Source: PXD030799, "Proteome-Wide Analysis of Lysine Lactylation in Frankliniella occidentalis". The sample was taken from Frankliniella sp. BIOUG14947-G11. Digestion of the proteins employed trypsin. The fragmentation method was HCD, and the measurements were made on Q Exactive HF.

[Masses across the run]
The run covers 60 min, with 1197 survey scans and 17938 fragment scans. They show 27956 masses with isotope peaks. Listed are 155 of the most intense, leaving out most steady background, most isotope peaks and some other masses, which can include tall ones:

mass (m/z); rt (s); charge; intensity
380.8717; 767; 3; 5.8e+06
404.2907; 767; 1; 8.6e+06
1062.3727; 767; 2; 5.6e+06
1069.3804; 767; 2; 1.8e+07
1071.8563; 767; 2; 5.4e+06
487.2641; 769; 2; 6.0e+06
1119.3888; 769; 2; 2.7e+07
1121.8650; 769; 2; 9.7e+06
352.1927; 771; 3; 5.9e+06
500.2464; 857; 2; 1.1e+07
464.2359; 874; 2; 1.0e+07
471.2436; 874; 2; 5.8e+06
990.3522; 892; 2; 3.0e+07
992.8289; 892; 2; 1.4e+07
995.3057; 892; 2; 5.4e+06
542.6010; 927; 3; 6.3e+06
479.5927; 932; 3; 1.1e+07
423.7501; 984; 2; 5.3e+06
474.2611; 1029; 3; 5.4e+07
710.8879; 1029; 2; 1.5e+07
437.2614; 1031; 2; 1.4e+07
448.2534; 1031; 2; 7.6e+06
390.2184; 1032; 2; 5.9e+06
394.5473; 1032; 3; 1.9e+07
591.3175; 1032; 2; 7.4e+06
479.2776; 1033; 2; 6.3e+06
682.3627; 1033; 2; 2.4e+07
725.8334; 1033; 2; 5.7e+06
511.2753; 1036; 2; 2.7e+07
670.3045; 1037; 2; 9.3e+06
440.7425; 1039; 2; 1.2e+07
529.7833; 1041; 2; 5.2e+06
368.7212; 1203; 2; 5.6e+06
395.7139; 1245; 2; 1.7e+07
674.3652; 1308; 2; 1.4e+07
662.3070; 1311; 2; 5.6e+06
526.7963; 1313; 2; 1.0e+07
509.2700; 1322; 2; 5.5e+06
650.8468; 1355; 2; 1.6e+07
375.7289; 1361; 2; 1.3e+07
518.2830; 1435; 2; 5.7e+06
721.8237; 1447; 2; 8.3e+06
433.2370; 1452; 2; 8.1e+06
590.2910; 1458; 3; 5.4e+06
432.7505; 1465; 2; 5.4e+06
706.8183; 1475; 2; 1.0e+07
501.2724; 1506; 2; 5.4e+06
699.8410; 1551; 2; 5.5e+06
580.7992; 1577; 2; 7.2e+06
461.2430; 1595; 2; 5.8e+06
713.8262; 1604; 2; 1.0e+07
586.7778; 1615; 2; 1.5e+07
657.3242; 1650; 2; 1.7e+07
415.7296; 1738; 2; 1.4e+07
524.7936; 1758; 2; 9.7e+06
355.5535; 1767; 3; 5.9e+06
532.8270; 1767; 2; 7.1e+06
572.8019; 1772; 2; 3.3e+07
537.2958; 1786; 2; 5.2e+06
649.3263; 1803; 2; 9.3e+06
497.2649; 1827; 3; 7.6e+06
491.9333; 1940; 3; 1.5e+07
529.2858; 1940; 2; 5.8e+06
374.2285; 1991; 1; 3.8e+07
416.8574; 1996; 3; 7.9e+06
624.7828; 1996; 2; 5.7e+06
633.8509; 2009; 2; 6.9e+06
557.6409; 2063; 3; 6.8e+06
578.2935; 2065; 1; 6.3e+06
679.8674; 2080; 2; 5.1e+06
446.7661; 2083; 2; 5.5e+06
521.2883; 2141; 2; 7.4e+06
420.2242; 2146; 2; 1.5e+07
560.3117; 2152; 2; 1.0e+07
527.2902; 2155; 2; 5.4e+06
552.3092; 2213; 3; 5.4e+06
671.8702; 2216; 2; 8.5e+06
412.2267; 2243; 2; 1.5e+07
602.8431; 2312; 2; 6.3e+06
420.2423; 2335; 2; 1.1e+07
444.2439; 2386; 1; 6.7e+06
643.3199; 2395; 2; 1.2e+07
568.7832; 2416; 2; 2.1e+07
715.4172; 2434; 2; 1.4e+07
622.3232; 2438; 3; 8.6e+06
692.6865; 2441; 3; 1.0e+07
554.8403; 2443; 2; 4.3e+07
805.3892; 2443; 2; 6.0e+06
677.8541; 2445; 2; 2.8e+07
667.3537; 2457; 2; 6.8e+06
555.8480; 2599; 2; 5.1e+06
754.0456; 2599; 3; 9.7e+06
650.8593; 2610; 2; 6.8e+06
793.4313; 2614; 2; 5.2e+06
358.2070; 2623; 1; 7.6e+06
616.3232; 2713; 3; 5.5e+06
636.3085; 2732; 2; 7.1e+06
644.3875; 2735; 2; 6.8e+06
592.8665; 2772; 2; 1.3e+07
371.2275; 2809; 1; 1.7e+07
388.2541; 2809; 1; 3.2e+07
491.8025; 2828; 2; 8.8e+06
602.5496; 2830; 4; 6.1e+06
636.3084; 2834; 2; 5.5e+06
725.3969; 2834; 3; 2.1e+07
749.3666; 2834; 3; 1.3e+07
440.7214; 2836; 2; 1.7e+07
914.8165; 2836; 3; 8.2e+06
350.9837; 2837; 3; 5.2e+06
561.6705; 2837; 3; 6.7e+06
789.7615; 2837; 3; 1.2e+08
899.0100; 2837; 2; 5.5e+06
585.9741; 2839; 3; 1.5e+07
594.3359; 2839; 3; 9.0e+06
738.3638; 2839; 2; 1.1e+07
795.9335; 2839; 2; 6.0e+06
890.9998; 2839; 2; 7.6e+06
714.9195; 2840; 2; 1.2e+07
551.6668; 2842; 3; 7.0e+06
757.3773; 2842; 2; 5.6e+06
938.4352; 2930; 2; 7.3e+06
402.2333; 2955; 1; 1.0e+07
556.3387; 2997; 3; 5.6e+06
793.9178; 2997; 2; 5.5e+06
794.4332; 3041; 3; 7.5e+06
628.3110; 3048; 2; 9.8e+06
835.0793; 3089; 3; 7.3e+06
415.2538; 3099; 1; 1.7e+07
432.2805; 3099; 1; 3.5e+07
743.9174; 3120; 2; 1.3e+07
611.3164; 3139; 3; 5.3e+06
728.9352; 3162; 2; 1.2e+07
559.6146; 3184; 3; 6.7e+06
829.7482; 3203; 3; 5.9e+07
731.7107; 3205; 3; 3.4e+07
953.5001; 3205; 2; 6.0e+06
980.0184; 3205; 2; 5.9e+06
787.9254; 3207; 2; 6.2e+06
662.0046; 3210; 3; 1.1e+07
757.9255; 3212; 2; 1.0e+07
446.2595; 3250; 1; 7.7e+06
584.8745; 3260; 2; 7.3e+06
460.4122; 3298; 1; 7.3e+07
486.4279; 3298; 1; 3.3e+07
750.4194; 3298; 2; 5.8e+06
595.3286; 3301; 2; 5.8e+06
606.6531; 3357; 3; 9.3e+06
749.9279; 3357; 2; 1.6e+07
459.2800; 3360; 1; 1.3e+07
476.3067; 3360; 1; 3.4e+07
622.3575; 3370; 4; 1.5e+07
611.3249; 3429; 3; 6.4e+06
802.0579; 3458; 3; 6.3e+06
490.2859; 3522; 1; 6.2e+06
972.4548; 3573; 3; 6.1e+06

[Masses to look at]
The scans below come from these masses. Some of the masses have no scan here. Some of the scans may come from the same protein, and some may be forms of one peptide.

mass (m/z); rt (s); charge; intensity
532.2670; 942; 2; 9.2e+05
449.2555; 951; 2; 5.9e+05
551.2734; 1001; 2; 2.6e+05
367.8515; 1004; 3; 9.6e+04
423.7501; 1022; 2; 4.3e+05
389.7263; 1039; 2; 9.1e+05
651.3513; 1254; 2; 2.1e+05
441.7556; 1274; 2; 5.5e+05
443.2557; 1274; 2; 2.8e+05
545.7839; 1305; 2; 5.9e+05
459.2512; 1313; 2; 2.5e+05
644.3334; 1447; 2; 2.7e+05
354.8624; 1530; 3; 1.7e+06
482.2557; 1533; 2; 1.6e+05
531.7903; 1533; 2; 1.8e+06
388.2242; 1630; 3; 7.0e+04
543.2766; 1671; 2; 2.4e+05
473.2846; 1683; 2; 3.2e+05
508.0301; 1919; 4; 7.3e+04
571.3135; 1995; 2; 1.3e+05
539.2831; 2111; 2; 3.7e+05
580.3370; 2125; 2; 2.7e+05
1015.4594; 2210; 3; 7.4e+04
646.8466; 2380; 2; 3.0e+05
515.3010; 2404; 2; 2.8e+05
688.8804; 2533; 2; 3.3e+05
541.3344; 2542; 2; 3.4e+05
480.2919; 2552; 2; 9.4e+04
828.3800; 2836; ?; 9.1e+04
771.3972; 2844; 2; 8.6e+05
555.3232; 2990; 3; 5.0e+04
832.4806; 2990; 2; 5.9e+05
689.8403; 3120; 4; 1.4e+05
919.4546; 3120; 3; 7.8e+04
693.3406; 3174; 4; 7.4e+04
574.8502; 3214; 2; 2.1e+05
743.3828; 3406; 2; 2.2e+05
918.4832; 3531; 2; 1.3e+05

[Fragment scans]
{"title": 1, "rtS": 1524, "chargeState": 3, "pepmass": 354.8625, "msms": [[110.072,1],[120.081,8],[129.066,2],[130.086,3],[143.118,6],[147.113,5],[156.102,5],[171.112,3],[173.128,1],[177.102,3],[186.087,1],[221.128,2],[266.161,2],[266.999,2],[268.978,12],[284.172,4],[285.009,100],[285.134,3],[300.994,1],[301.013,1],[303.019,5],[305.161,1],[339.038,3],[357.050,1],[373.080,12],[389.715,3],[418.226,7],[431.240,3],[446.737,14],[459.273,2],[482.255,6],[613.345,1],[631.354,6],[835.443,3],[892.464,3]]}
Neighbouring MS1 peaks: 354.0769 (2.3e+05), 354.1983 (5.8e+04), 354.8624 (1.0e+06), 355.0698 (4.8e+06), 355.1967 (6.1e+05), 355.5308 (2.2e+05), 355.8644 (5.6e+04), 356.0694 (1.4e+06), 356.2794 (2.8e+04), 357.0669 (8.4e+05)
Fragment ions: imm(H) 110.07 | imm(F) 120.08 | y1-NH3 130.09 | a2 143.12 | y1 147.11 | b2 171.11 | int(AGG) 186.09 | y2-H2O 266.16 | y2 284.17 | y5²⁺ 389.72 | y6²⁺ 418.23 | y3 431.24 | y7²⁺ 446.74 | y8²⁺ 482.26 | y4-H2O 613.35 | y4 631.35 | y6 835.44 | y7 892.46
Proposed sequence: VAGGFK(+72.02)FHK
ID confidence: 0.90

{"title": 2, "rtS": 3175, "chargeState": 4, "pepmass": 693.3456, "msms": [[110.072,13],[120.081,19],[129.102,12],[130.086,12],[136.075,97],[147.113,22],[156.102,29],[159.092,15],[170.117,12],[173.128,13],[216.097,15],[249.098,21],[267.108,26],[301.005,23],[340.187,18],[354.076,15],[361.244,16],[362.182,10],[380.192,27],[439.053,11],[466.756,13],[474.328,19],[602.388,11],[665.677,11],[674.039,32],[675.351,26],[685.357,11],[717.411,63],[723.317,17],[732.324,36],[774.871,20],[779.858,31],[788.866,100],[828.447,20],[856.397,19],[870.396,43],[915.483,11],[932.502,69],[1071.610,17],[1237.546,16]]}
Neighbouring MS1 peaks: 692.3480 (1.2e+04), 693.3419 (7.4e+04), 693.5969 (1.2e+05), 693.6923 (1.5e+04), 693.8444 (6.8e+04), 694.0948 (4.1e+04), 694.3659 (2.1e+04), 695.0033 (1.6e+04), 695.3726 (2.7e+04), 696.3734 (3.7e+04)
Fragment ions: imm(H) 110.07 | imm(F) 120.08 | y1-H2O 129.10 | y1-NH3 130.09 | imm(Y) 136.08 | y1 147.11 | int(SQ) 216.10 | b2-H2O 249.10 | b2 267.11 | int(PEL) 340.19 | y2 361.24 | b3-H2O 362.18 | b3 380.19 | y7²⁺ 466.76 | y3 474.33 | y4 602.39 | y5 717.41 | b12-H2O²⁺ 723.32 | b12²⁺ 732.32 | b13-H2O²⁺ 779.86 | b13²⁺ 788.87 | y6-NH3 828.45 | b14²⁺ 870.40 | y7-NH3 915.48 | y7 932.50 | b10 1237.55
Proposed sequence: EHITEEDVHFPELYVSQDQLK(+86.04)K
ID confidence: 0.90

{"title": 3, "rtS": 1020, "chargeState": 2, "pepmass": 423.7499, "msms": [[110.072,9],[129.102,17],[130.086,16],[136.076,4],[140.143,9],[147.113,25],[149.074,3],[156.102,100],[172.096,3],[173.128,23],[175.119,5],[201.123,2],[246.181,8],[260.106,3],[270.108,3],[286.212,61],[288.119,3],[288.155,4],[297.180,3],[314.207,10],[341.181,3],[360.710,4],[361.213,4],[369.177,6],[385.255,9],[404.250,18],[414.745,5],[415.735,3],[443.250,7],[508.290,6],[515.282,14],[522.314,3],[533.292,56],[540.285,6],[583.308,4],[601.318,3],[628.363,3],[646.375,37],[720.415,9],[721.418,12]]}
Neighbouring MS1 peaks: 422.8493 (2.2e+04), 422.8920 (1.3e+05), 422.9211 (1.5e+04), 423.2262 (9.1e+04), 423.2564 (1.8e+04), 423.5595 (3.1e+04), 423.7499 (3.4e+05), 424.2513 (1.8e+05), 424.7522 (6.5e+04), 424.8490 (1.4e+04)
Fragment ions: y1-H2O 129.10 | y1-NH3 130.09 | y1 147.11 | a1 173.13 | int(TV) 201.12 | y2 246.18 | int(EGT-H2O) 270.11 | a2 286.21 | int(EGT) 288.12 | b2-NH3 297.18 | b2 314.21 | y4 404.25 | precursor-H2O²⁺ 414.75 | b3 443.25 | y5-H2O 515.28 | y5 533.29 | b5-H2O 583.31 | b5 601.32 | y6-H2O 628.36 | y6 646.38
Proposed sequence: K(+72.02)LEGTVK
ID confidence: 0.90

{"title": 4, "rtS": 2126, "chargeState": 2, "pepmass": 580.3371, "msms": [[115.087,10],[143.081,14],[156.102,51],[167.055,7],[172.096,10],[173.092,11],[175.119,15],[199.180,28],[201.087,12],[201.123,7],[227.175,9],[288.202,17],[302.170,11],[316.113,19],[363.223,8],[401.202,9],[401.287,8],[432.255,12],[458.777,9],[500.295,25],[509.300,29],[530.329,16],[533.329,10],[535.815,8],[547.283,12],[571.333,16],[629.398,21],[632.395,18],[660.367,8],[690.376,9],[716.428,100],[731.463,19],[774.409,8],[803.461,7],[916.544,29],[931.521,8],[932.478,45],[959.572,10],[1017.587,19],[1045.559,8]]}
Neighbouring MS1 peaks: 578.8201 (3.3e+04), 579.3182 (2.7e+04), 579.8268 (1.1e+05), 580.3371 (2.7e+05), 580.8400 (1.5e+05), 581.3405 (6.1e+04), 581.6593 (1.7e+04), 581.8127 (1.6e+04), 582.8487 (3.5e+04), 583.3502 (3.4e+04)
Fragment ions: a2 115.09 | b2 143.08 | int(AT) 173.09 | y1 175.12 | int(II-CO) 199.18 | int(II) 227.18 | y2 288.20 | int(TK(+72.02)) 302.17 | y3 401.29 | y7²⁺ 458.78 | y8-H2O²⁺ 500.30 | y8²⁺ 509.30 | y4 530.33 | y9-H2O²⁺ 535.82 | precursor-H2O²⁺ 571.33 | y5 629.40 | y6 716.43 | y7 916.54 | y8 1017.59
Proposed sequence: AATK(+72.02)SVEIIR
ID confidence: 0.85

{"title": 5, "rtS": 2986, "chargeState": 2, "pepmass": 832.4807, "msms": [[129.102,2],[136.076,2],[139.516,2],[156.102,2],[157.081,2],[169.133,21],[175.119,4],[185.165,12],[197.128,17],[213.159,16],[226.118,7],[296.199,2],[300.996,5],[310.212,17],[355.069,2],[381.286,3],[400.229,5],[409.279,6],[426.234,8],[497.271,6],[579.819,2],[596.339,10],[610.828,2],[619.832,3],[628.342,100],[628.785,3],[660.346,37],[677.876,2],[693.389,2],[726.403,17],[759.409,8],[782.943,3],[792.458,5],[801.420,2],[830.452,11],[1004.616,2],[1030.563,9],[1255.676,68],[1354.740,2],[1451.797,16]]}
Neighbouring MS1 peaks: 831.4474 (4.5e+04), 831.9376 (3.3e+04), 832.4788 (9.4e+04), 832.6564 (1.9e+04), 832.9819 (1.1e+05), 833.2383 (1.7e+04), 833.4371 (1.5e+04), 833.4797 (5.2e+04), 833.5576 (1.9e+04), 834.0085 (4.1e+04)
Fragment ions: imm(Y) 136.08 | int(PV-CO) 169.13 | y1 175.12 | a2 185.17 | int(PV) 197.13 | b2 213.16 | int(PQ) 226.12 | b3 310.21 | a4 381.29 | y3 400.23 | b4 409.28 | int(PQK(+72.02)) 426.23 | int(PQK(+72.02)A) 497.27 | y9²⁺ 579.82 | int(PQK(+72.02)AV) 596.34 | y10-NH3²⁺ 619.83 | y10²⁺ 628.34 | y5 660.35 | y11²⁺ 677.88 | int(PVPQK(+72.02)A) 693.39 | y12²⁺ 726.40 | y6 759.41 | y13²⁺ 782.94 | y7 830.45 | b9 1004.62 | y8 1030.56 | y10 1255.68 | y11 1354.74 | y12 1451.80
Proposed sequence: VLPVPQK(+72.02)AVPYPQR
ID confidence: 0.90

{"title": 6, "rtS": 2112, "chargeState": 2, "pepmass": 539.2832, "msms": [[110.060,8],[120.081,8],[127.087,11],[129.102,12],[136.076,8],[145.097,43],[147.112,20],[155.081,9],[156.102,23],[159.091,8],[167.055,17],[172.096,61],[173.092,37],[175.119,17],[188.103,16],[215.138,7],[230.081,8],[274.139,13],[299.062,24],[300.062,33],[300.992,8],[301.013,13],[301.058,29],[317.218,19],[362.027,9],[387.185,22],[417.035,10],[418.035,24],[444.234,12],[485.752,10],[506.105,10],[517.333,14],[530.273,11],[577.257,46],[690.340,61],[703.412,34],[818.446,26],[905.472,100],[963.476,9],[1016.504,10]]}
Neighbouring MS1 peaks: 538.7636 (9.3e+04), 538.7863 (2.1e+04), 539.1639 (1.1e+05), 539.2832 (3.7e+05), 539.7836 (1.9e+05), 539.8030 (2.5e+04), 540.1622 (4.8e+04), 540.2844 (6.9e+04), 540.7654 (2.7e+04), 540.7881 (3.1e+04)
Fragment ions: y1-H2O 129.10 | a2 145.10 | y1 147.11 | b2-H2O 155.08 | imm(W) 159.09 | b2 173.09 | y3 317.22 | y7-H2O²⁺ 444.23 | y4 517.33 | precursor-H2O²⁺ 530.27 | y5 703.41 | y6 818.45 | y7 905.47
Proposed sequence: ATSDWK(+72.02)GLK
ID confidence: 0.90

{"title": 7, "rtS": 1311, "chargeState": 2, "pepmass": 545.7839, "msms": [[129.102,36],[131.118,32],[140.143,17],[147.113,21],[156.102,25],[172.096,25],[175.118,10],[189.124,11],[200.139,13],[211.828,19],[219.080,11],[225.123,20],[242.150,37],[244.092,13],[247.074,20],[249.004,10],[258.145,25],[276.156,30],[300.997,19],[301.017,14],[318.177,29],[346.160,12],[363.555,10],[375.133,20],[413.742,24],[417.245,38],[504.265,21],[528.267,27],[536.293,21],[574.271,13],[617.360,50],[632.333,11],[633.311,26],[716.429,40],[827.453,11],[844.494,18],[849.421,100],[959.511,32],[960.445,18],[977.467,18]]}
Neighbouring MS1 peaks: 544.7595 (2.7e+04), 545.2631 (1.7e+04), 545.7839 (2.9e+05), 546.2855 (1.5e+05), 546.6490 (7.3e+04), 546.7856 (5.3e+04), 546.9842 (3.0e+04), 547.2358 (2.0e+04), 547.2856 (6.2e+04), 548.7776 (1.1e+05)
Fragment ions: y1-H2O 129.10 | y1 147.11 | a2 219.08 | b2 247.07 | y4 318.18 | b3 375.13 | y5 417.25 | y6 617.36 | y7 716.43 | y8-NH3 827.45 | y8 844.49 | y9 959.51
Proposed sequence: MDQVK(+72.02)VGGGK
ID confidence: 0.90

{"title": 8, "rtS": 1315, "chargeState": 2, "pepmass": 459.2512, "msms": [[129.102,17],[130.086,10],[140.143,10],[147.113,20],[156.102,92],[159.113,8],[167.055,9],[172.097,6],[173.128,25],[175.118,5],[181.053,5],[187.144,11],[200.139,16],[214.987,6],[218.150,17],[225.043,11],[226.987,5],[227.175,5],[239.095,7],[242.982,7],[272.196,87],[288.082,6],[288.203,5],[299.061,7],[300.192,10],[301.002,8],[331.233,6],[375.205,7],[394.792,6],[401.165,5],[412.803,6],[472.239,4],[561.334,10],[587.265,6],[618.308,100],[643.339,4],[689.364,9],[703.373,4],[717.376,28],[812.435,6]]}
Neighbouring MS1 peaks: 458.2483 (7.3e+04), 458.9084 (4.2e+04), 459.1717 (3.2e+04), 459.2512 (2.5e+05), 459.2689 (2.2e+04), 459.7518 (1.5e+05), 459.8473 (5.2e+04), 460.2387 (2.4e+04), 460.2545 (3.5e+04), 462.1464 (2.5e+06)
Fragment ions: y1-H2O 129.10 | y1-NH3 130.09 | y1 147.11 | a1 173.13 | y2-H2O 200.14 | y2 218.15 | a2 272.20 | int(GDD) 288.08 | b2 300.19 | y3 331.23 | int(GDDI) 401.17 | b4 472.24 | b5 587.27 | y6 618.31 | y7 717.38
Proposed sequence: K(+72.02)VGDDIAK
ID confidence: 0.90

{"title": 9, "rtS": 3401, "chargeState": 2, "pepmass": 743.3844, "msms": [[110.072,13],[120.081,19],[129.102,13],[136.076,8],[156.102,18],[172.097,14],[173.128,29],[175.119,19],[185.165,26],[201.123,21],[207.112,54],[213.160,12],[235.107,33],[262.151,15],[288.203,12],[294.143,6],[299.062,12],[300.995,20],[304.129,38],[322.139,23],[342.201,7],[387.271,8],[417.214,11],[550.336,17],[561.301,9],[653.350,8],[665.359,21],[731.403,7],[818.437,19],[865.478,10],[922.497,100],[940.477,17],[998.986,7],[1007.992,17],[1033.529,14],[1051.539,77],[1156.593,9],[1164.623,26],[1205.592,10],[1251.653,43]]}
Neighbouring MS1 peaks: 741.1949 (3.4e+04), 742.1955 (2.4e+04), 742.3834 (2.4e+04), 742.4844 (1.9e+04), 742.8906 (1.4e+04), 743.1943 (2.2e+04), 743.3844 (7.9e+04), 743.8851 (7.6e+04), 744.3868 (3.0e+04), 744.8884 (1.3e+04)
Fragment ions: imm(F) 120.08 | imm(Y) 136.08 | int(SL-CO) 173.13 | y1 175.12 | int(VL-CO) 185.17 | int(SL) 201.12 | a2 207.11 | int(VL) 213.16 | b2 235.11 | y2 288.20 | a3 294.14 | b3-H2O 304.13 | b3 322.14 | y3 387.27 | b4-H2O 417.21 | y4 550.34 | y5 665.36 | y6 865.48 | y7 922.50 | y8-H2O 1033.53 | y8 1051.54 | y9 1164.62 | y10 1251.65
Proposed sequence: SFSLEGK(+72.02)DYVLR
ID confidence: 0.90

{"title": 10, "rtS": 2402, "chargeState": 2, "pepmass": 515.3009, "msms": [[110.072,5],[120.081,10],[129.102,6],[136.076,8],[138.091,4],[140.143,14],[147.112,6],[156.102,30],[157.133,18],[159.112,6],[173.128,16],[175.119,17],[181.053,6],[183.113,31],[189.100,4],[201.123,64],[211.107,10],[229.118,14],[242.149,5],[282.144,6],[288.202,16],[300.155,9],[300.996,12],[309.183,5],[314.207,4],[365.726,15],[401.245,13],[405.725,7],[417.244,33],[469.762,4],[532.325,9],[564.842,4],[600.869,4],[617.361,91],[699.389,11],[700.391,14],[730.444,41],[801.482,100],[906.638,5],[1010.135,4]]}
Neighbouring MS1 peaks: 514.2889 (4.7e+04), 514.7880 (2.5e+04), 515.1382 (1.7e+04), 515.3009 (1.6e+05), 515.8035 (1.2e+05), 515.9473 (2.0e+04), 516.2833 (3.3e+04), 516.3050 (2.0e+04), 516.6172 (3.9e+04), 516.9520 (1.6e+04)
Fragment ions: y1 175.12 | a2 201.12 | b2-H2O 211.11 | b2 229.12 | b3-H2O 282.14 | y2 288.20 | b3 300.16 | y4²⁺ 309.18 | int(LK(+72.02)) 314.21 | y5²⁺ 365.73 | y6²⁺ 401.25 | y3 417.24 | y4 617.36 | y5 730.44 | y6 801.48
Proposed sequence: EVALK(+72.02)ELR
ID confidence: 0.90

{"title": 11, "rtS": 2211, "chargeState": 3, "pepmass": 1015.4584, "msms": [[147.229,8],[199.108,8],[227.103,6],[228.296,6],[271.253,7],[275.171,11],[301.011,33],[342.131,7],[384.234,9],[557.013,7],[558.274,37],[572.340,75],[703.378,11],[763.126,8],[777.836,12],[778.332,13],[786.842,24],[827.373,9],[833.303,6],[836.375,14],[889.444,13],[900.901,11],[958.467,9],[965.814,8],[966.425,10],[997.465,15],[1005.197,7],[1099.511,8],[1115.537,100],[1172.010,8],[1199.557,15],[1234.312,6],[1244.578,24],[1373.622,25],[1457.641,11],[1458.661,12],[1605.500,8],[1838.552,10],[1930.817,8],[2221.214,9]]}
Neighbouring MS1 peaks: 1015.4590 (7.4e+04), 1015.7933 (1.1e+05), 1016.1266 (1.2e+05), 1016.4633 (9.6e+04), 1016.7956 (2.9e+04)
Fragment ions: int(EP-CO) 199.11 | int(EP) 227.10 | y3 275.17 | int(PED) 342.13 | b3 384.23 | y10²⁺ 558.27 | y5 572.34 | y6 703.38 | b14-H2O²⁺ 777.84 | b14-NH3²⁺ 778.33 | b14²⁺ 786.84 | b15-H2O²⁺ 827.37 | b15²⁺ 836.38 | y8 889.44 | b16²⁺ 900.90 | b9 997.47 | y10 1115.54 | b11 1199.56 | y11 1244.58 | y12 1373.62 | b13 1457.64
Proposed sequence: VQRPDGSEQTTEEDVEEPEDAMPK(+72.02)GAK
ID confidence: 0.40

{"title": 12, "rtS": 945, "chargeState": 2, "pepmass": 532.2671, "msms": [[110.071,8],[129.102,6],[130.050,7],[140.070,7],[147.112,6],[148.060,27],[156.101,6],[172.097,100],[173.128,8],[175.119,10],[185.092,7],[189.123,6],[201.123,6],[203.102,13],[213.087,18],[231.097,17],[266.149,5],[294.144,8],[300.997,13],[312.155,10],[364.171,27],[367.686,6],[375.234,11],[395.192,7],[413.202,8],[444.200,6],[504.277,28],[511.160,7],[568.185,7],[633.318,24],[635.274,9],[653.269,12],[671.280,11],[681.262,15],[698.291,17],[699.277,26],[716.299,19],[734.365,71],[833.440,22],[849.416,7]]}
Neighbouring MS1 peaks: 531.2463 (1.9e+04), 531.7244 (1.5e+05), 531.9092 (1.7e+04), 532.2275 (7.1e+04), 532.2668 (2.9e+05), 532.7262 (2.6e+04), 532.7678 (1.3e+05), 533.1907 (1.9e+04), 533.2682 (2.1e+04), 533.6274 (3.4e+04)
Fragment ions: y1 175.12 | a2 203.10 | b2-H2O 213.09 | b2 231.10 | b3-H2O 312.16 | y5²⁺ 367.69 | y2 375.23 | b4-H2O 413.20 | y3 504.28 | y4 633.32 | b6-H2O 671.28 | y5 734.37 | y6 833.44
Proposed sequence: ETVTEEK(+72.02)R
ID confidence: 0.90

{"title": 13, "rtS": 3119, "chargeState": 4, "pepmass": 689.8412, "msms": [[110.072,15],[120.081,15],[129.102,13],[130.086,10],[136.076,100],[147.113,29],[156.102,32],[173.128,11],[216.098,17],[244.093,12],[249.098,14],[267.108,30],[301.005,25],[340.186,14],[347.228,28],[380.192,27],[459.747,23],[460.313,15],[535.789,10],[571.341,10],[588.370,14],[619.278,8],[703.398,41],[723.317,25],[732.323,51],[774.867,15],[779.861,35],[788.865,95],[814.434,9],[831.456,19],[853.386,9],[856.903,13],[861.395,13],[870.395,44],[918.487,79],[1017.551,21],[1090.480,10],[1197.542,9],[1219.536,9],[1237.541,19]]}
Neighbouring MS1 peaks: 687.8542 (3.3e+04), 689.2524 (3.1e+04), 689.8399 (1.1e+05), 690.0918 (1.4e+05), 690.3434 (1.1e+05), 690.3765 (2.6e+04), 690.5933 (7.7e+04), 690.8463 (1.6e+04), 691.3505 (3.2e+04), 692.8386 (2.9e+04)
Compared with scan 2, the neutral mass is about 14.02 Da lighter. Recurring here: scan 2's b2, b3, b10, b12²⁺, b13²⁺, b14²⁺ and y1. Moved by the same mass: scan 2's y2 to 347.23, y3 to 460.31, y4 to 588.37, y5 to 703.40, y7 to 918.49.
Fragment ions: imm(H) 110.07 | imm(F) 120.08 | y1-H2O 129.10 | y1-NH3 130.09 | imm(Y) 136.08 | y1 147.11 | int(SQ) 216.10 | int(QD) 244.09 | b2-H2O 249.10 | b2 267.11 | int(PEL) 340.19 | y2 347.23 | b3 380.19 | y7²⁺ 459.75 | y3 460.31 | y4-NH3 571.34 | y4 588.37 | b10²⁺ 619.28 | y5 703.40 | b12-H2O²⁺ 723.32 | b12²⁺ 732.32 | b13-H2O²⁺ 779.86 | b13²⁺ 788.87 | y6-NH3 814.43 | y6 831.46 | b14-H2O²⁺ 861.40 | b14²⁺ 870.40 | y7 918.49 | y8 1017.55 | b9 1090.48 | b10-H2O 1219.54 | b10 1237.54
Proposed sequence: EHITEEDVHFPELYVSQDQLK(+72.02)K
ID confidence: 0.90

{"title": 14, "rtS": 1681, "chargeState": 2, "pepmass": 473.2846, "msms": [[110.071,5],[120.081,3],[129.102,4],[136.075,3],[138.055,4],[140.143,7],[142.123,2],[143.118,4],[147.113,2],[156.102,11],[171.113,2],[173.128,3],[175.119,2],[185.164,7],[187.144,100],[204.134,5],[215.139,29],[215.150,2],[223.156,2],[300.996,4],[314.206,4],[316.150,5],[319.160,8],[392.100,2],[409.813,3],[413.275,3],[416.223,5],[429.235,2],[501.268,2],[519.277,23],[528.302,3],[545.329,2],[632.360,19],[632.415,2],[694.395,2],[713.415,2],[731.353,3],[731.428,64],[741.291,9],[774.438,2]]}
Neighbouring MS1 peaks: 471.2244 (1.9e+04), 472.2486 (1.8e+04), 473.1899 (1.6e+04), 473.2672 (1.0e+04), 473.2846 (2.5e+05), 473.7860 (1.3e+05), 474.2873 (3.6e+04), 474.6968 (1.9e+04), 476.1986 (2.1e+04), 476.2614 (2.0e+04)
Fragment ions: y1-H2O 129.10 | y1 147.11 | a2 187.14 | y2 204.13 | b2 215.14 | b3 314.21 | int(K(+72.02)D) 316.15 | y3 319.16 | int(VIK(+72.02)) 413.28 | int(IK(+72.02)D) 429.24 | y4-H2O 501.27 | y4 519.28 | int(VIK(+72.02)D) 528.30 | y5 632.36 | y6-H2O 713.42 | y6 731.43
Proposed sequence: TIVIK(+72.02)DGK
ID confidence: 0.90

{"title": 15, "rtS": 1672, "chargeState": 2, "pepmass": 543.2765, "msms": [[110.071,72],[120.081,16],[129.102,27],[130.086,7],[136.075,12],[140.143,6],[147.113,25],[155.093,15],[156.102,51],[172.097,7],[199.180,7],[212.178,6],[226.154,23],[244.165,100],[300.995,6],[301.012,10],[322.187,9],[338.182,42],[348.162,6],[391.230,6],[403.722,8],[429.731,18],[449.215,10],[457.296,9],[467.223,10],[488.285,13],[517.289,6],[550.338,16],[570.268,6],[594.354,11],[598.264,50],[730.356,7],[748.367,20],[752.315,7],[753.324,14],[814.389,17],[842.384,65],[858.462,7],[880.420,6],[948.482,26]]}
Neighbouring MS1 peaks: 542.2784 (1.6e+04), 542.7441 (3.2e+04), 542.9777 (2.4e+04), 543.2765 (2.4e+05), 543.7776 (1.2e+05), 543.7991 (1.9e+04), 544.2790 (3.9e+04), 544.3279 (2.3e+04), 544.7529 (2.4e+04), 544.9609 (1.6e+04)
Fragment ions: imm(H) 110.07 | imm(F) 120.08 | y1-H2O 129.10 | y1-NH3 130.09 | y1 147.11 | y2-H2O 226.15 | y2 244.17 | b2 338.18 | b5²⁺ 348.16 | y3 391.23 | b3-H2O 449.22 | b3 467.22 | y4 488.29 | a4 570.27 | b4 598.26 | y6-H2O 730.36 | y6 748.37 | a6 814.39 | b6 842.38 | y7 948.48
Proposed sequence: HK(+72.02)EMPFPK
ID confidence: 0.90

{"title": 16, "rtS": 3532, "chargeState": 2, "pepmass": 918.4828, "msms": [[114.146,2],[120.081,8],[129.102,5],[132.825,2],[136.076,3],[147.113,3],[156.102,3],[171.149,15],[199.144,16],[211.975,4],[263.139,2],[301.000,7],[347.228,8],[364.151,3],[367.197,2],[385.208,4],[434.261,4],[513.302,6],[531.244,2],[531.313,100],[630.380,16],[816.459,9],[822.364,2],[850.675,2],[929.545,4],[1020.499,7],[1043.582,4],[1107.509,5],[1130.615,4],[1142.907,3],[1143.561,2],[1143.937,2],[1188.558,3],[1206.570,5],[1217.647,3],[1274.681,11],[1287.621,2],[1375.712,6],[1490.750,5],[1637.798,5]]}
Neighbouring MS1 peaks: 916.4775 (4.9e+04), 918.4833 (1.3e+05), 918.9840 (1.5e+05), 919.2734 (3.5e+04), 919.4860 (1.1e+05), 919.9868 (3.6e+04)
Fragment ions: imm(F) 120.08 | y1-H2O 129.10 | y1 147.11 | a2 171.15 | b2 199.14 | y2 347.23 | int(FDT) 364.15 | int(PSK(+72.02)-H2O) 367.20 | int(PSK(+72.02)) 385.21 | y3 434.26 | y4-H2O 513.30 | y4 531.31 | y5 630.38 | y6 816.46 | y7 929.55 | b10 1020.50 | y8 1043.58 | y9 1130.62 | b11-H2O 1188.56 | b11 1206.57 | y10 1217.65 | y11 1274.68 | b12-H2O 1287.62 | y12 1375.71 | y13 1490.75 | y14 1637.80
Proposed sequence: VVFDTGSSNLWVPSK(+72.02)K
ID confidence: 0.90

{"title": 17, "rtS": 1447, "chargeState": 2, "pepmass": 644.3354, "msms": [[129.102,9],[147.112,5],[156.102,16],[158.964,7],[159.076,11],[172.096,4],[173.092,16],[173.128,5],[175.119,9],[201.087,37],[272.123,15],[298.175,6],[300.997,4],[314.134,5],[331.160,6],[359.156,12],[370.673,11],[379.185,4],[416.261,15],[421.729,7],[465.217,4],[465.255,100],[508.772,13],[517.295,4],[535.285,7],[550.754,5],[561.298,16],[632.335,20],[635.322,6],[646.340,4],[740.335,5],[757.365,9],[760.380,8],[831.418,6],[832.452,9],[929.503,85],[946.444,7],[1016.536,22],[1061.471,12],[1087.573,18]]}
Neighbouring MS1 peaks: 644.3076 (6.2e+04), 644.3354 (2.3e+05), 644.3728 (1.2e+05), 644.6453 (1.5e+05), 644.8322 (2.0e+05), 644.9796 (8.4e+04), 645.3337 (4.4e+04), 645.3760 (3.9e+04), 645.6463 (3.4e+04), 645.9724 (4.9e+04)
Fragment ions: int(AS) 159.08 | a2 173.09 | y1 175.12 | b2 201.09 | b3 272.12 | int(PK(+72.02)) 298.18 | a4 331.16 | b4 359.16 | y8²⁺ 465.26 | y9²⁺ 508.77 | y10-H2O²⁺ 535.29 | y5 561.30 | y6 632.34 | precursor-H2O²⁺ 635.32 | y7 832.45 | y8 929.50 | y9 1016.54 | y10 1087.57
Proposed sequence: AEASPK(+72.02)AGSLER
ID confidence: 0.90

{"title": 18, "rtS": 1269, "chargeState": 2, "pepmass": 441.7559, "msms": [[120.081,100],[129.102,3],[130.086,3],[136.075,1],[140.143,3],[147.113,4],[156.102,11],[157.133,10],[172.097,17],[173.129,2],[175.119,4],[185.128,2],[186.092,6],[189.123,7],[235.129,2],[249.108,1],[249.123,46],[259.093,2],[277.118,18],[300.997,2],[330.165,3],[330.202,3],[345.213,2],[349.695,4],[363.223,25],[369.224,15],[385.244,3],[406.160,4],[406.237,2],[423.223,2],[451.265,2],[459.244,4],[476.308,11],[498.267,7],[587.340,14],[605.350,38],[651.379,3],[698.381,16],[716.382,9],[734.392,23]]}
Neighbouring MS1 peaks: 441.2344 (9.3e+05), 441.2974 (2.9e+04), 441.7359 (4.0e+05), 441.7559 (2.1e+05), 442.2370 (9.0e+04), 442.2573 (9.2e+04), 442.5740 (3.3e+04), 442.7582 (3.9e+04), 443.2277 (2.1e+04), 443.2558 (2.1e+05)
Fragment ions: a2 157.13 | y1 175.12 | b2 185.13 | y5²⁺ 349.70 | y3 369.22 | b3 385.24 | y6²⁺ 406.24 | y4 498.27 | y5 698.38
Proposed sequence: ALK(+72.02)EPPR
ID confidence: 0.40

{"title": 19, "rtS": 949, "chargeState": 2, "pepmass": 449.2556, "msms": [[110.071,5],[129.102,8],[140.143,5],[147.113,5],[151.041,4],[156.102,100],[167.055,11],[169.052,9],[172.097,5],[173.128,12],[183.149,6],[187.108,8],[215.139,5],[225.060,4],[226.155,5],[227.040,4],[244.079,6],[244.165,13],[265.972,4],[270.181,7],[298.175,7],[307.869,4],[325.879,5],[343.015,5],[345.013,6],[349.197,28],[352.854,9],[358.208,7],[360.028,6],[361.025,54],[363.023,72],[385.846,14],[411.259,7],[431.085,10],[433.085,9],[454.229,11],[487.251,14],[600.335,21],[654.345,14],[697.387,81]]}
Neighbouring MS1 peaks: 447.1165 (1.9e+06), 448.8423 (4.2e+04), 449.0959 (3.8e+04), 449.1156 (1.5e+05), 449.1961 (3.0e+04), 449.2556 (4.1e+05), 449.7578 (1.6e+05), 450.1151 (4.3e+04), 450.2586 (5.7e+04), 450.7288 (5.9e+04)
Fragment ions: y1-H2O 129.10 | y1 147.11 | a1 173.13 | y2-H2O 226.16 | y2 244.17 | a2 270.18 | b2 298.18 | y6²⁺ 349.20 | y3 358.21 | b3 411.26 | int(PIEN) 454.23 | y4 487.25 | y5 600.34 | b5 654.35 | y6 697.39
Proposed sequence: K(+72.02)PIENPK
ID confidence: 0.90

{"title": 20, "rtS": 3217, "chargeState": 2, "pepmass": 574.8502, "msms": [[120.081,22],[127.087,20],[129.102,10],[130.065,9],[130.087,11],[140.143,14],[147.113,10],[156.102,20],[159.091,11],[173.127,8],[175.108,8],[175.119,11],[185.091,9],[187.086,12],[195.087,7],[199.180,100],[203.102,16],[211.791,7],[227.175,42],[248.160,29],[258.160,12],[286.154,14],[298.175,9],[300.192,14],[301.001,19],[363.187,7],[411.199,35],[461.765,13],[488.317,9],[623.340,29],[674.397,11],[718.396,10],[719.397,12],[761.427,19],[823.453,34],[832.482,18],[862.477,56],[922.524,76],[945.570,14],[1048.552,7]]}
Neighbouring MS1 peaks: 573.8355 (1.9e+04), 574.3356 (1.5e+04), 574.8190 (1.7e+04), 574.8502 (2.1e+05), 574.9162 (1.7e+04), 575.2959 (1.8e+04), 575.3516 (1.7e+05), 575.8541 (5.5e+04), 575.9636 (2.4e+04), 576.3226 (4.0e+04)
Fragment ions: imm(F) 120.08 | y1-H2O 129.10 | y1-NH3 130.09 | y1 147.11 | a2 199.18 | b2 227.18 | y2 248.16 | int(VK(+72.02)) 300.19 | y3 363.19 | y7²⁺ 461.77 | y5 623.34 | y6 823.45 | y7 922.52
Proposed sequence: LIVK(+72.02)FIDTK
ID confidence: 0.90

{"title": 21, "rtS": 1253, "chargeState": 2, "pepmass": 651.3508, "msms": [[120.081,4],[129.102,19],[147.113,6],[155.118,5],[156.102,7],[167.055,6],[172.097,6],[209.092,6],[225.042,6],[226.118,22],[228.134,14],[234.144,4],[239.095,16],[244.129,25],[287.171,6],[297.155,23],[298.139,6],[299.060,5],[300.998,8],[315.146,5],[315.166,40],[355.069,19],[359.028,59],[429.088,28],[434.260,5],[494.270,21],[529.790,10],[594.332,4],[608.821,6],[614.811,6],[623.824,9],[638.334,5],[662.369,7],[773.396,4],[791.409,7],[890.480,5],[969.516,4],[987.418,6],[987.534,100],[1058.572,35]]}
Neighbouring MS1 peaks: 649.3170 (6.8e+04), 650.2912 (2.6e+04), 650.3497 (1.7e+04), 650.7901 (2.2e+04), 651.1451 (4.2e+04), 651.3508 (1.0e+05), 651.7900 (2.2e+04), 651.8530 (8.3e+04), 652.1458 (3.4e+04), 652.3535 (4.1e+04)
Fragment ions: y1-H2O 129.10 | y1 147.11 | b2-H2O 226.12 | y2 234.14 | b2 244.13 | a3 287.17 | b3-H2O 297.16 | b3-NH3 298.14 | b3 315.17 | y3 434.26 | y8²⁺ 494.27 | y9²⁺ 529.79 | y5 662.37 | y6-H2O 773.40 | y6 791.41 | y7 890.48 | y8-H2O 969.52 | y8 987.53 | y9 1058.57
Proposed sequence: DKAPVEEVK(+72.02)SK
ID confidence: 0.80

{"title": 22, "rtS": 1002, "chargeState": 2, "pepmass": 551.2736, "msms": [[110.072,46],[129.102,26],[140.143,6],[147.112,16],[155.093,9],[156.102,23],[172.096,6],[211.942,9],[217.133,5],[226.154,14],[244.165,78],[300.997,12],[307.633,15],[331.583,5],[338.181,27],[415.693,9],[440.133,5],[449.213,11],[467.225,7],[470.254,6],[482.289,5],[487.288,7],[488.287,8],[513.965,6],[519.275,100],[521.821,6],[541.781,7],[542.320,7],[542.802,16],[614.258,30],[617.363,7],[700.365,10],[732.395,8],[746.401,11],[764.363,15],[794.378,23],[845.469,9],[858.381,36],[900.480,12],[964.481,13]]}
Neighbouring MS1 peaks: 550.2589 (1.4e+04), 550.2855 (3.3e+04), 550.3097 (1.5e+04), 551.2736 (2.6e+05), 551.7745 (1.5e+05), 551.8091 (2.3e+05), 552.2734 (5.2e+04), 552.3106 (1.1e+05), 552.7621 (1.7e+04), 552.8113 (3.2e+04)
Compared with scan 15, this peptide measures about 15.99 Da heavier. The peaks in common include scan 15's b2, b3, y1, y2 and y4. Shifted by that mass: that scan's b4 to 614.26, b6 to 858.38, y6 to 764.36, y7 to 964.48.
Fragment ions: imm(H) 110.07 | y1-H2O 129.10 | y1 147.11 | y2-H2O 226.15 | y2 244.17 | b4²⁺ 307.63 | b2 338.18 | b3-H2O 449.21 | b3 467.23 | y4 488.29 | precursor-CH4SO²⁺ 519.28 | b4 614.26 | y6-CH4SO 700.37 | y6 764.36 | b6-CH4SO 794.38 | b6 858.38 | y7-CH4SO 900.48 | y7 964.48
Proposed sequence: HK(+72.02)EM(+15.99)PFPK
ID confidence: 0.90

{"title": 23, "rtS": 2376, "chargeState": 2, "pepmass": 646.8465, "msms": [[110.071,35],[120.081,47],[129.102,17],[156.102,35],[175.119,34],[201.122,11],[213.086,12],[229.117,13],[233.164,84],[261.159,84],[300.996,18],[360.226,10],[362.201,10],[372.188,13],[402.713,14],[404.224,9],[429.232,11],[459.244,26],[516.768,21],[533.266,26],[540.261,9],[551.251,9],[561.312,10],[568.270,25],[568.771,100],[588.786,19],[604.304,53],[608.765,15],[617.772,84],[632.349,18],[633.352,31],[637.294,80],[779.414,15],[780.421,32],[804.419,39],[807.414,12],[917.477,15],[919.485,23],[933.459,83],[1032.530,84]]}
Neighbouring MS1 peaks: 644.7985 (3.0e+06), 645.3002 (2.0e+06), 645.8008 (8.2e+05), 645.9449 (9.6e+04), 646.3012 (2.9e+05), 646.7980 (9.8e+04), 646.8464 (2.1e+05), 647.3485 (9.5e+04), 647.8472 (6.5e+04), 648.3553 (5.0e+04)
Fragment ions: imm(F) 120.08 | y1 175.12 | int(VE-CO) 201.12 | int(VE) 229.12 | a2 233.16 | b2 261.16 | b3 360.23 | y6²⁺ 402.71 | y3 404.22 | int(VEK(+72.02)) 429.23 | y8²⁺ 516.77 | y4 533.27 | y5 604.30 | y6 804.42 | y7 933.46 | y8 1032.53
Proposed sequence: FLVEK(+72.02)AEQTR
ID confidence: 0.90

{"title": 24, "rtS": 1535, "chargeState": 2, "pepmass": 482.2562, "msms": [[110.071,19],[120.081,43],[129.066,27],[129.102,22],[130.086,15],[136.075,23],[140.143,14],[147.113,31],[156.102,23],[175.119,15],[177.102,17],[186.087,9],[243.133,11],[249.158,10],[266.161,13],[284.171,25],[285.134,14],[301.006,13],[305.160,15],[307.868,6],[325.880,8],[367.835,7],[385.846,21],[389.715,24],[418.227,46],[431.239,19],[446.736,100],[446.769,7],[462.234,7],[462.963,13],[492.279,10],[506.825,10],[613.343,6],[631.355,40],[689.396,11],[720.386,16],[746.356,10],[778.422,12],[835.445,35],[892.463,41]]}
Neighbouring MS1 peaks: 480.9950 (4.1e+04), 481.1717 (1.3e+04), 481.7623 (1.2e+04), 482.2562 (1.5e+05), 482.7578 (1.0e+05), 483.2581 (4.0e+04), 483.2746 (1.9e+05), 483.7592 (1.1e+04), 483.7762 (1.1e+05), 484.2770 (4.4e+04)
Compared with scan 1, the neutral mass is about 99.07 Da lighter. The peaks in common include that scan's y2, y3, y4, y5²⁺, y6, y6²⁺, y7 and y7²⁺.
Fragment ions: imm(H) 110.07 | imm(F) 120.08 | b2 129.07 | y1-H2O 129.10 | y1-NH3 130.09 | y1 147.11 | b3 186.09 | y2-H2O 266.16 | y2 284.17 | int(FH) 285.13 | y5²⁺ 389.72 | y6²⁺ 418.23 | y3 431.24 | y7²⁺ 446.74 | int(GGFK(+72.02)) 462.23 | y4-H2O 613.34 | y4 631.36 | y5 778.42 | y6 835.45 | y7 892.46
Proposed sequence: AGGFK(+72.02)FHK
ID confidence: 0.90

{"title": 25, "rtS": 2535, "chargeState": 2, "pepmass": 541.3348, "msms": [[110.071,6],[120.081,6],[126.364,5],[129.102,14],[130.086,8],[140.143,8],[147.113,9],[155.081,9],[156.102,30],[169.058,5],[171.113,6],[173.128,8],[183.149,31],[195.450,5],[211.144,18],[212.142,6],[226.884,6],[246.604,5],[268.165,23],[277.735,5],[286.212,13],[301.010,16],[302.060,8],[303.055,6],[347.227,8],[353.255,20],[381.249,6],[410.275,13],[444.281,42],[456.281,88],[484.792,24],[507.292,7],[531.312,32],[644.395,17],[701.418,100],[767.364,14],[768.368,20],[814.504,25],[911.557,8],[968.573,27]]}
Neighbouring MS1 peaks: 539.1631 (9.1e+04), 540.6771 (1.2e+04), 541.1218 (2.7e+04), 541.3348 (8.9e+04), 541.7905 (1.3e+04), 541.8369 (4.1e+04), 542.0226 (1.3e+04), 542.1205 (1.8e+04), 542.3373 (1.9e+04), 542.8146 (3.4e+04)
Fragment ions: y1-H2O 129.10 | y1-NH3 130.09 | y1 147.11 | int(GP) 155.08 | b2 171.11 | int(PL-CO) 183.15 | int(PL) 211.14 | b3 268.17 | y2 347.23 | a4 353.26 | b4 381.25 | y3 444.28 | y8²⁺ 456.28 | y9²⁺ 484.79 | y4 531.31 | y5 644.40 | y6 701.42 | y7 814.50 | y8 911.56 | y9 968.57
Proposed sequence: IGPLGLSPK(+72.02)K
ID confidence: 0.90

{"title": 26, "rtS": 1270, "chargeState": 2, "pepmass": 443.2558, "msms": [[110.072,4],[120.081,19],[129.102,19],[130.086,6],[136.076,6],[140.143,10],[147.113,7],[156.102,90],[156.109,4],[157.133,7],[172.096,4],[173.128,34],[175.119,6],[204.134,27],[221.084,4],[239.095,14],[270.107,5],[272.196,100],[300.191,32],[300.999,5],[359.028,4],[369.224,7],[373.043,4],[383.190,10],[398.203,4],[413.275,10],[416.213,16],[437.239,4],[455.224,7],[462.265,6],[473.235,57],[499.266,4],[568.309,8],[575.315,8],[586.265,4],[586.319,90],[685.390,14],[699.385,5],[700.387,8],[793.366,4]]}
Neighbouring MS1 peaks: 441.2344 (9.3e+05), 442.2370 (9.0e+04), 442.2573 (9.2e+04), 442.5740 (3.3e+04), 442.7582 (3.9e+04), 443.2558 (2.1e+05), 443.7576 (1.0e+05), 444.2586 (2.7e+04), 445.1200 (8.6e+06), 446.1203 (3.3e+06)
Fragment ions: y1-H2O 129.10 | y1-NH3 130.09 | y1 147.11 | a1 173.13 | y2 204.13 | int(GPD) 270.11 | a2 272.20 | b2 300.19 | int(IGPD) 383.19 | y4-H2O 398.20 | b3 413.28 | y4 416.21 | y5-H2O 455.22 | y5 473.24 | y6-H2O 568.31 | y6 586.32 | y7 685.39
Proposed sequence: K(+72.02)VIGPDGK
ID confidence: 0.90

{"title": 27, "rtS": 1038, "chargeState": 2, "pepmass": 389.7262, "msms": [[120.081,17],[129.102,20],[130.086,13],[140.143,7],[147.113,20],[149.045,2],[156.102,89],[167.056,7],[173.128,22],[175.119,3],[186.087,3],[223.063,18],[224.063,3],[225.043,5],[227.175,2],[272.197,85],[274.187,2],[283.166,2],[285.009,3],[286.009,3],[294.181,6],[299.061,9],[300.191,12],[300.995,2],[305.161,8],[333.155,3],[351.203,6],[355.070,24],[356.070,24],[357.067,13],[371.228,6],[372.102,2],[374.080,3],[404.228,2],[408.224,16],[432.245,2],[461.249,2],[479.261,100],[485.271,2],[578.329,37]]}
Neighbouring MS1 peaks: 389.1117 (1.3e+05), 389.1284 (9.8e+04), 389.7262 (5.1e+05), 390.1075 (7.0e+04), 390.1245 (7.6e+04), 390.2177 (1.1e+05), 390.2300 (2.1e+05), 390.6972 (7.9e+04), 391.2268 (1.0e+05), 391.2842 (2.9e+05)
Fragment ions: imm(F) 120.08 | y1-H2O 129.10 | y1-NH3 130.09 | y1 147.11 | a1 173.13 | int(AGG) 186.09 | a2 272.20 | b2-NH3 283.17 | y2 294.18 | b2 300.19 | int(AGGF) 333.16 | y3 351.20 | b3 371.23 | y4 408.22 | y5 479.26 | b5 485.27 | y6 578.33
Proposed sequence: K(+72.02)VAGGFK
ID confidence: 0.90

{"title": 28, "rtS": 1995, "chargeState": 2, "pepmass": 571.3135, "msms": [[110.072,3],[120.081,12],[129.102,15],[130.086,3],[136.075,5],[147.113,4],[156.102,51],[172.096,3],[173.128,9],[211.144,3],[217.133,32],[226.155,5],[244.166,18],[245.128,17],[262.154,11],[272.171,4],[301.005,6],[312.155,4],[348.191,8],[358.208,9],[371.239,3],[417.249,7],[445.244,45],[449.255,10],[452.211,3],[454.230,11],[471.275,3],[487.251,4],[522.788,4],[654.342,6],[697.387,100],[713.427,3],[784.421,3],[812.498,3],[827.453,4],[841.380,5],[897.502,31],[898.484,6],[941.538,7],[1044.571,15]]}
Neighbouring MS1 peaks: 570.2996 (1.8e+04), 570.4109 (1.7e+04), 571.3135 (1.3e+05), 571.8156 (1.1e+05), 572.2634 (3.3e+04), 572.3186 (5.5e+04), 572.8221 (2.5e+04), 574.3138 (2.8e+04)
Against scan 19, this peptide measures about 244.12 Da heavier. Shared peaks include that scan's y1, y2, y3, y4 and y6.
Fragment ions: imm(F) 120.08 | y1-H2O 129.10 | y1-NH3 130.09 | y1 147.11 | int(PI) 211.14 | a2 217.13 | y2-H2O 226.16 | y2 244.17 | b2 245.13 | int(FK(+72.02)) 348.19 | y3 358.21 | a3 417.25 | b3 445.24 | y7²⁺ 449.26 | int(PIEN) 454.23 | y4 487.25 | y8²⁺ 522.79 | y6 697.39 | b6 784.42 | y7 897.50 | y8 1044.57
Proposed sequence: PFK(+72.02)PIENPK
ID confidence: 0.90

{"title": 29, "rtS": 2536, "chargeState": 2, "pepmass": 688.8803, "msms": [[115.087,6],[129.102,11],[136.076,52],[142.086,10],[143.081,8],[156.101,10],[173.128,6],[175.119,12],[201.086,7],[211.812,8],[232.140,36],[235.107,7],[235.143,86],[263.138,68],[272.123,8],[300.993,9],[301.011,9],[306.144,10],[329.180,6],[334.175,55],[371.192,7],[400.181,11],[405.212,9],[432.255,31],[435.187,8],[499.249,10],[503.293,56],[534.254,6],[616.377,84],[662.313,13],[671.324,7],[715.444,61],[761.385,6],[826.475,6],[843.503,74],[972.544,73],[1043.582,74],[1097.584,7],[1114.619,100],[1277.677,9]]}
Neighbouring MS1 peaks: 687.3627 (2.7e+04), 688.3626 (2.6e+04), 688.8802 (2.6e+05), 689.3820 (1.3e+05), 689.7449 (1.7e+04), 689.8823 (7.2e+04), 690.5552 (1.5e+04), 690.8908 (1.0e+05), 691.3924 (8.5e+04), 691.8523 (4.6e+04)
Fragment ions: int(AA-CO) 115.09 | imm(Y) 136.08 | int(AA) 143.08 | y1 175.12 | int(AE) 201.09 | y2 232.14 | int(YA) 235.11 | a2 235.14 | b2 263.14 | int(AAE) 272.12 | int(YAA) 306.14 | int(AK(+72.02)G) 329.18 | b3 334.18 | int(AAEQ) 400.18 | b4 405.21 | y3 432.26 | int(YAAE) 435.19 | y4 503.29 | b5 534.25 | y5 616.38 | b6 662.31 | y6 715.44 | b7 761.39 | y7-NH3 826.48 | y7 843.50 | y8 972.54 | y9 1043.58 | y10-NH3 1097.58 | y10 1114.62 | y11 1277.68
Proposed sequence: VYAAEQVLAK(+72.02)GR
ID confidence: 0.90

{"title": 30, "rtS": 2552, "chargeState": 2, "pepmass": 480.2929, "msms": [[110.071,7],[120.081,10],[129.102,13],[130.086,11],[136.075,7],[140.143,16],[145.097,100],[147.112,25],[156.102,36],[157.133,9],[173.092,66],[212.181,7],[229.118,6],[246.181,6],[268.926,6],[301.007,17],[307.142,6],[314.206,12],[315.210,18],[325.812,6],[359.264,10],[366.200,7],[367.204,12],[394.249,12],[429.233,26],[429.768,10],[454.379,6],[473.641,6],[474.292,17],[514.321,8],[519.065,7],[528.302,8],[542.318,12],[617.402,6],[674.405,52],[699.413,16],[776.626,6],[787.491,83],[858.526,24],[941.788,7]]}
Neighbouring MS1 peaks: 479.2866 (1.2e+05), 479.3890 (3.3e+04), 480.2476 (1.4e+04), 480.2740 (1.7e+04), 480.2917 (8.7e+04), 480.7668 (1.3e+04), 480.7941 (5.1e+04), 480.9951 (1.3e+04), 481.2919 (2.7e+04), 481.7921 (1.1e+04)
Fragment ions: y1-H2O 129.10 | y1-NH3 130.09 | a2 145.10 | y1 147.11 | b2 173.09 | int(DL) 229.12 | y2 246.18 | int(LK(+72.02)) 314.21 | y3 359.26 | y6²⁺ 394.25 | int(LK(+72.02)D) 429.23 | y7²⁺ 429.77 | y4 474.29 | int(K(+72.02)DLV) 528.30 | int(LK(+72.02)DL) 542.32 | y5 674.41 | y6 787.49 | y7 858.53
Proposed sequence: TALK(+72.02)DLVK
ID confidence: 0.90

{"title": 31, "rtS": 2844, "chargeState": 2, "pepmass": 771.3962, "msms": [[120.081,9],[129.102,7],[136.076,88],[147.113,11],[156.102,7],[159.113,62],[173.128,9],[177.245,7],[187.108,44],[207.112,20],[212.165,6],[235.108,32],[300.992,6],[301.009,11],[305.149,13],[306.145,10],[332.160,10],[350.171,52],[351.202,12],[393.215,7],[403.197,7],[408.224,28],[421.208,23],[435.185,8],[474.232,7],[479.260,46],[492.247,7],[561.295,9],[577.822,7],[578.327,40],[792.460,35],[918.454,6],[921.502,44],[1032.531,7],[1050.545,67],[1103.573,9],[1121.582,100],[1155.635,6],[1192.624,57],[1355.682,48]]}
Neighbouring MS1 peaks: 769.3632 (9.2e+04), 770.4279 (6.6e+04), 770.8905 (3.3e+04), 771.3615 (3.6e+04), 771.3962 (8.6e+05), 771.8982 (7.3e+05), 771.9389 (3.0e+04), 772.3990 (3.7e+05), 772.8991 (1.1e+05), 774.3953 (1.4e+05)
Relative to scan 27, the neutral mass is about 763.34 Da heavier. Shared peaks include scan 27's y1, y3, y4, y5 and y6.
Fragment ions: imm(F) 120.08 | y1-H2O 129.10 | imm(Y) 136.08 | y1 147.11 | a2 159.11 | b2 187.11 | int(YA-CO) 207.11 | int(YA) 235.11 | int(YAA) 306.15 | b3-H2O 332.16 | b3 350.17 | y3 351.20 | a4 393.22 | b4-H2O 403.20 | y4 408.22 | b4 421.21 | int(YAAE) 435.19 | b5-H2O 474.23 | y5 479.26 | b5 492.25 | y10²⁺ 561.30 | y6 578.33 | y7 792.46 | y8 921.50 | y9-H2O 1032.53 | y9 1050.55 | y10-H2O 1103.57 | y10 1121.58 | y11 1192.62 | y12 1355.68
Proposed sequence: SVYAAEEK(+86.04)VAGGFK
ID confidence: 0.90

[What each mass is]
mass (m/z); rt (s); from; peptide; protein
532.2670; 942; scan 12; ETVTEEK(+72.02)R; Muscle-specific protein 300 kDa (A0A9C6WVU9)
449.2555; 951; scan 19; K(+72.02)PIENPK; Cysteine-rich protein 1 (A0AAE1LN29)
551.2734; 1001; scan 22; HK(+72.02)EM(+15.99)PFPK; CSN2 of Bos taurus, a contaminant
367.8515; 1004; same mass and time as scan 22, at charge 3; HK(+72.02)EM(+15.99)PFPK; CSN2 of Bos taurus, a contaminant
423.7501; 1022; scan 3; K(+72.02)LEGTVK; Large ribosomal subunit protein uL11 (A0A6J1RY88)
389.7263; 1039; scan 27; K(+72.02)VAGGFK; Cysteine-rich protein 1 (A0AAE1LN29)
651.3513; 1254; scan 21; DKAPVEEVK(+72.02)SK (uncertain); Muscle-specific protein 300 kDa (A0A9C6WVU9), if the peptide is right
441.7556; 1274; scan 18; ALK(+72.02)EPPR (only a guess); Large ribosomal subunit protein uL11 (A0A6J1RY88), if the peptide is right
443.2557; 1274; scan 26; K(+72.02)VIGPDGK; Muscle-specific protein 300 kDa (A0A9C6WVU9)
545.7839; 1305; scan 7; MDQVK(+72.02)VGGGK; Lysosomal aspartic protease (A0A6J1TJA7)
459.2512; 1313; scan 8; K(+72.02)VGDDIAK; Large ribosomal subunit protein uL11 (A0A6J1RY88)
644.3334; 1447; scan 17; AEASPK(+72.02)AGSLER; Muscle-specific protein 300 kDa (A0A9C6WVU9)
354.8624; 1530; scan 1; VAGGFK(+72.02)FHK; Cysteine-rich protein 1 (A0AAE1LN29)
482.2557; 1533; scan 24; AGGFK(+72.02)FHK; Cysteine-rich protein 1 (A0AAE1LN29)
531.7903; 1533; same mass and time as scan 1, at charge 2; VAGGFK(+72.02)FHK; Cysteine-rich protein 1 (A0AAE1LN29)
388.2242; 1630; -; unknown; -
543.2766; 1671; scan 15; HK(+72.02)EMPFPK; CSN2 of Bos taurus, a contaminant
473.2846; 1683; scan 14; TIVIK(+72.02)DGK; Muscle-specific protein 300 kDa (A0A9C6WVU9)
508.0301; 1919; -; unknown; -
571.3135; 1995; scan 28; PFK(+72.02)PIENPK; Cysteine-rich protein 1 (A0AAE1LN29)
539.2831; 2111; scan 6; ATSDWK(+72.02)GLK; Large ribosomal subunit protein uL11 (A0A6J1RY88)
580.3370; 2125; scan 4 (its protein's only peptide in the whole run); AATK(+72.02)SVEIIR; T-complex protein 1 subunit delta (A0A6J1SLG9) (rests on one peptide)
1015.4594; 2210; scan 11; VQRPDGSEQTTEEDVEEPEDAMPK(+72.02)GAK (only a guess); Muscle-specific protein 300 kDa (A0A9C6WVU9), if the peptide is right
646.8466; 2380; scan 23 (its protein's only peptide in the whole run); FLVEK(+72.02)AEQTR; Prohibitin (A0A6J1S6Q0) (rests on one peptide)
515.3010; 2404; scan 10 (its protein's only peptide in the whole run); EVALK(+72.02)ELR; Retinaldehyde-binding protein 1 isoform X1 (A0A9C6UBA8) (rests on one peptide)
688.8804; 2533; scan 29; VYAAEQVLAK(+72.02)GR; Cysteine-rich protein 1 (A0AAE1LN29)
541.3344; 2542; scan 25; IGPLGLSPK(+72.02)K; Large ribosomal subunit protein uL11 (A0A6J1RY88)
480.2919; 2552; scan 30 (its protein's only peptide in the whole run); TALK(+72.02)DLVK; Eukaryotic translation initiation factor 3 subunit E (A0A9C6X3J5) (rests on one peptide)
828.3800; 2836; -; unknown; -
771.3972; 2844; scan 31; SVYAAEEK(+86.04)VAGGFK; Cysteine-rich protein 1 (A0AAE1LN29)
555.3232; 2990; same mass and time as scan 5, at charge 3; VLPVPQK(+72.02)AVPYPQR; CSN2 of Bos taurus, a contaminant
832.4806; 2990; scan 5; VLPVPQK(+72.02)AVPYPQR; CSN2 of Bos taurus, a contaminant
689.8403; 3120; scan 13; EHITEEDVHFPELYVSQDQLK(+72.02)K; Muscle-specific protein 300 kDa (A0A9C6WVU9)
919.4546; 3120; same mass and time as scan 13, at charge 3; EHITEEDVHFPELYVSQDQLK(+72.02)K; Muscle-specific protein 300 kDa (A0A9C6WVU9)
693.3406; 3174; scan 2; EHITEEDVHFPELYVSQDQLK(+86.04)K; Muscle-specific protein 300 kDa (A0A9C6WVU9)
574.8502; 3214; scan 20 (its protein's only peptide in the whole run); LIVK(+72.02)FIDTK; Deoxynucleoside triphosphate triphosphohydrolase SAMHD1-like isoform X1 (A0A6J1SRR0) (rests on one peptide)
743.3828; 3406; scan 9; SFSLEGK(+72.02)DYVLR; Lysosomal aspartic protease (A0A6J1TJA7)
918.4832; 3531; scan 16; VVFDTGSSNLWVPSK(+72.02)K; Lysosomal aspartic protease (A0A6J1TJA7)

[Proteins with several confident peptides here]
- Scans 1, 19, 24, 27, 28, 29 and 31: 7 peptides of Cysteine-rich protein 1 (KUF71_013667, A0AAE1LN29, Frankliniella fusca). These scans cover residues 2-10, 17-33 and 279-290 of its 547 residues.
- Scans 2, 12, 13, 14, 17 and 26: 5 peptides of Muscle-specific protein 300 kDa (LOC113208293, A0A9C6WVU9, Frankliniella occidentalis). These scans cover residues 2084-2095, 2120-2127, 2186-2215 and 2297-2304 of its 5665 residues. Scans 11 and 21 may belong here too.
- Scans 3, 6, 8 and 25: 4 peptides of Large ribosomal subunit protein uL11 (LOC113202057, A0A6J1RY88, Frankliniella occidentalis). These scans cover residues 32-57 and 124-130 of its 165 residues. Scan 18 may belong here too.
- Scans 5, 15 and 22: 2 peptides of Beta-casein (CSN2, P02666, Bos taurus), a common contaminant. These scans cover residues 121-128 and 185-198 of its 224 residues.
- Scans 7, 9 and 16: 3 peptides of Lysosomal aspartic protease (LOC113217620, A0A6J1TJA7, Frankliniella occidentalis). These scans cover residues 85-100, 254-263 and 327-338 of its 391 residues.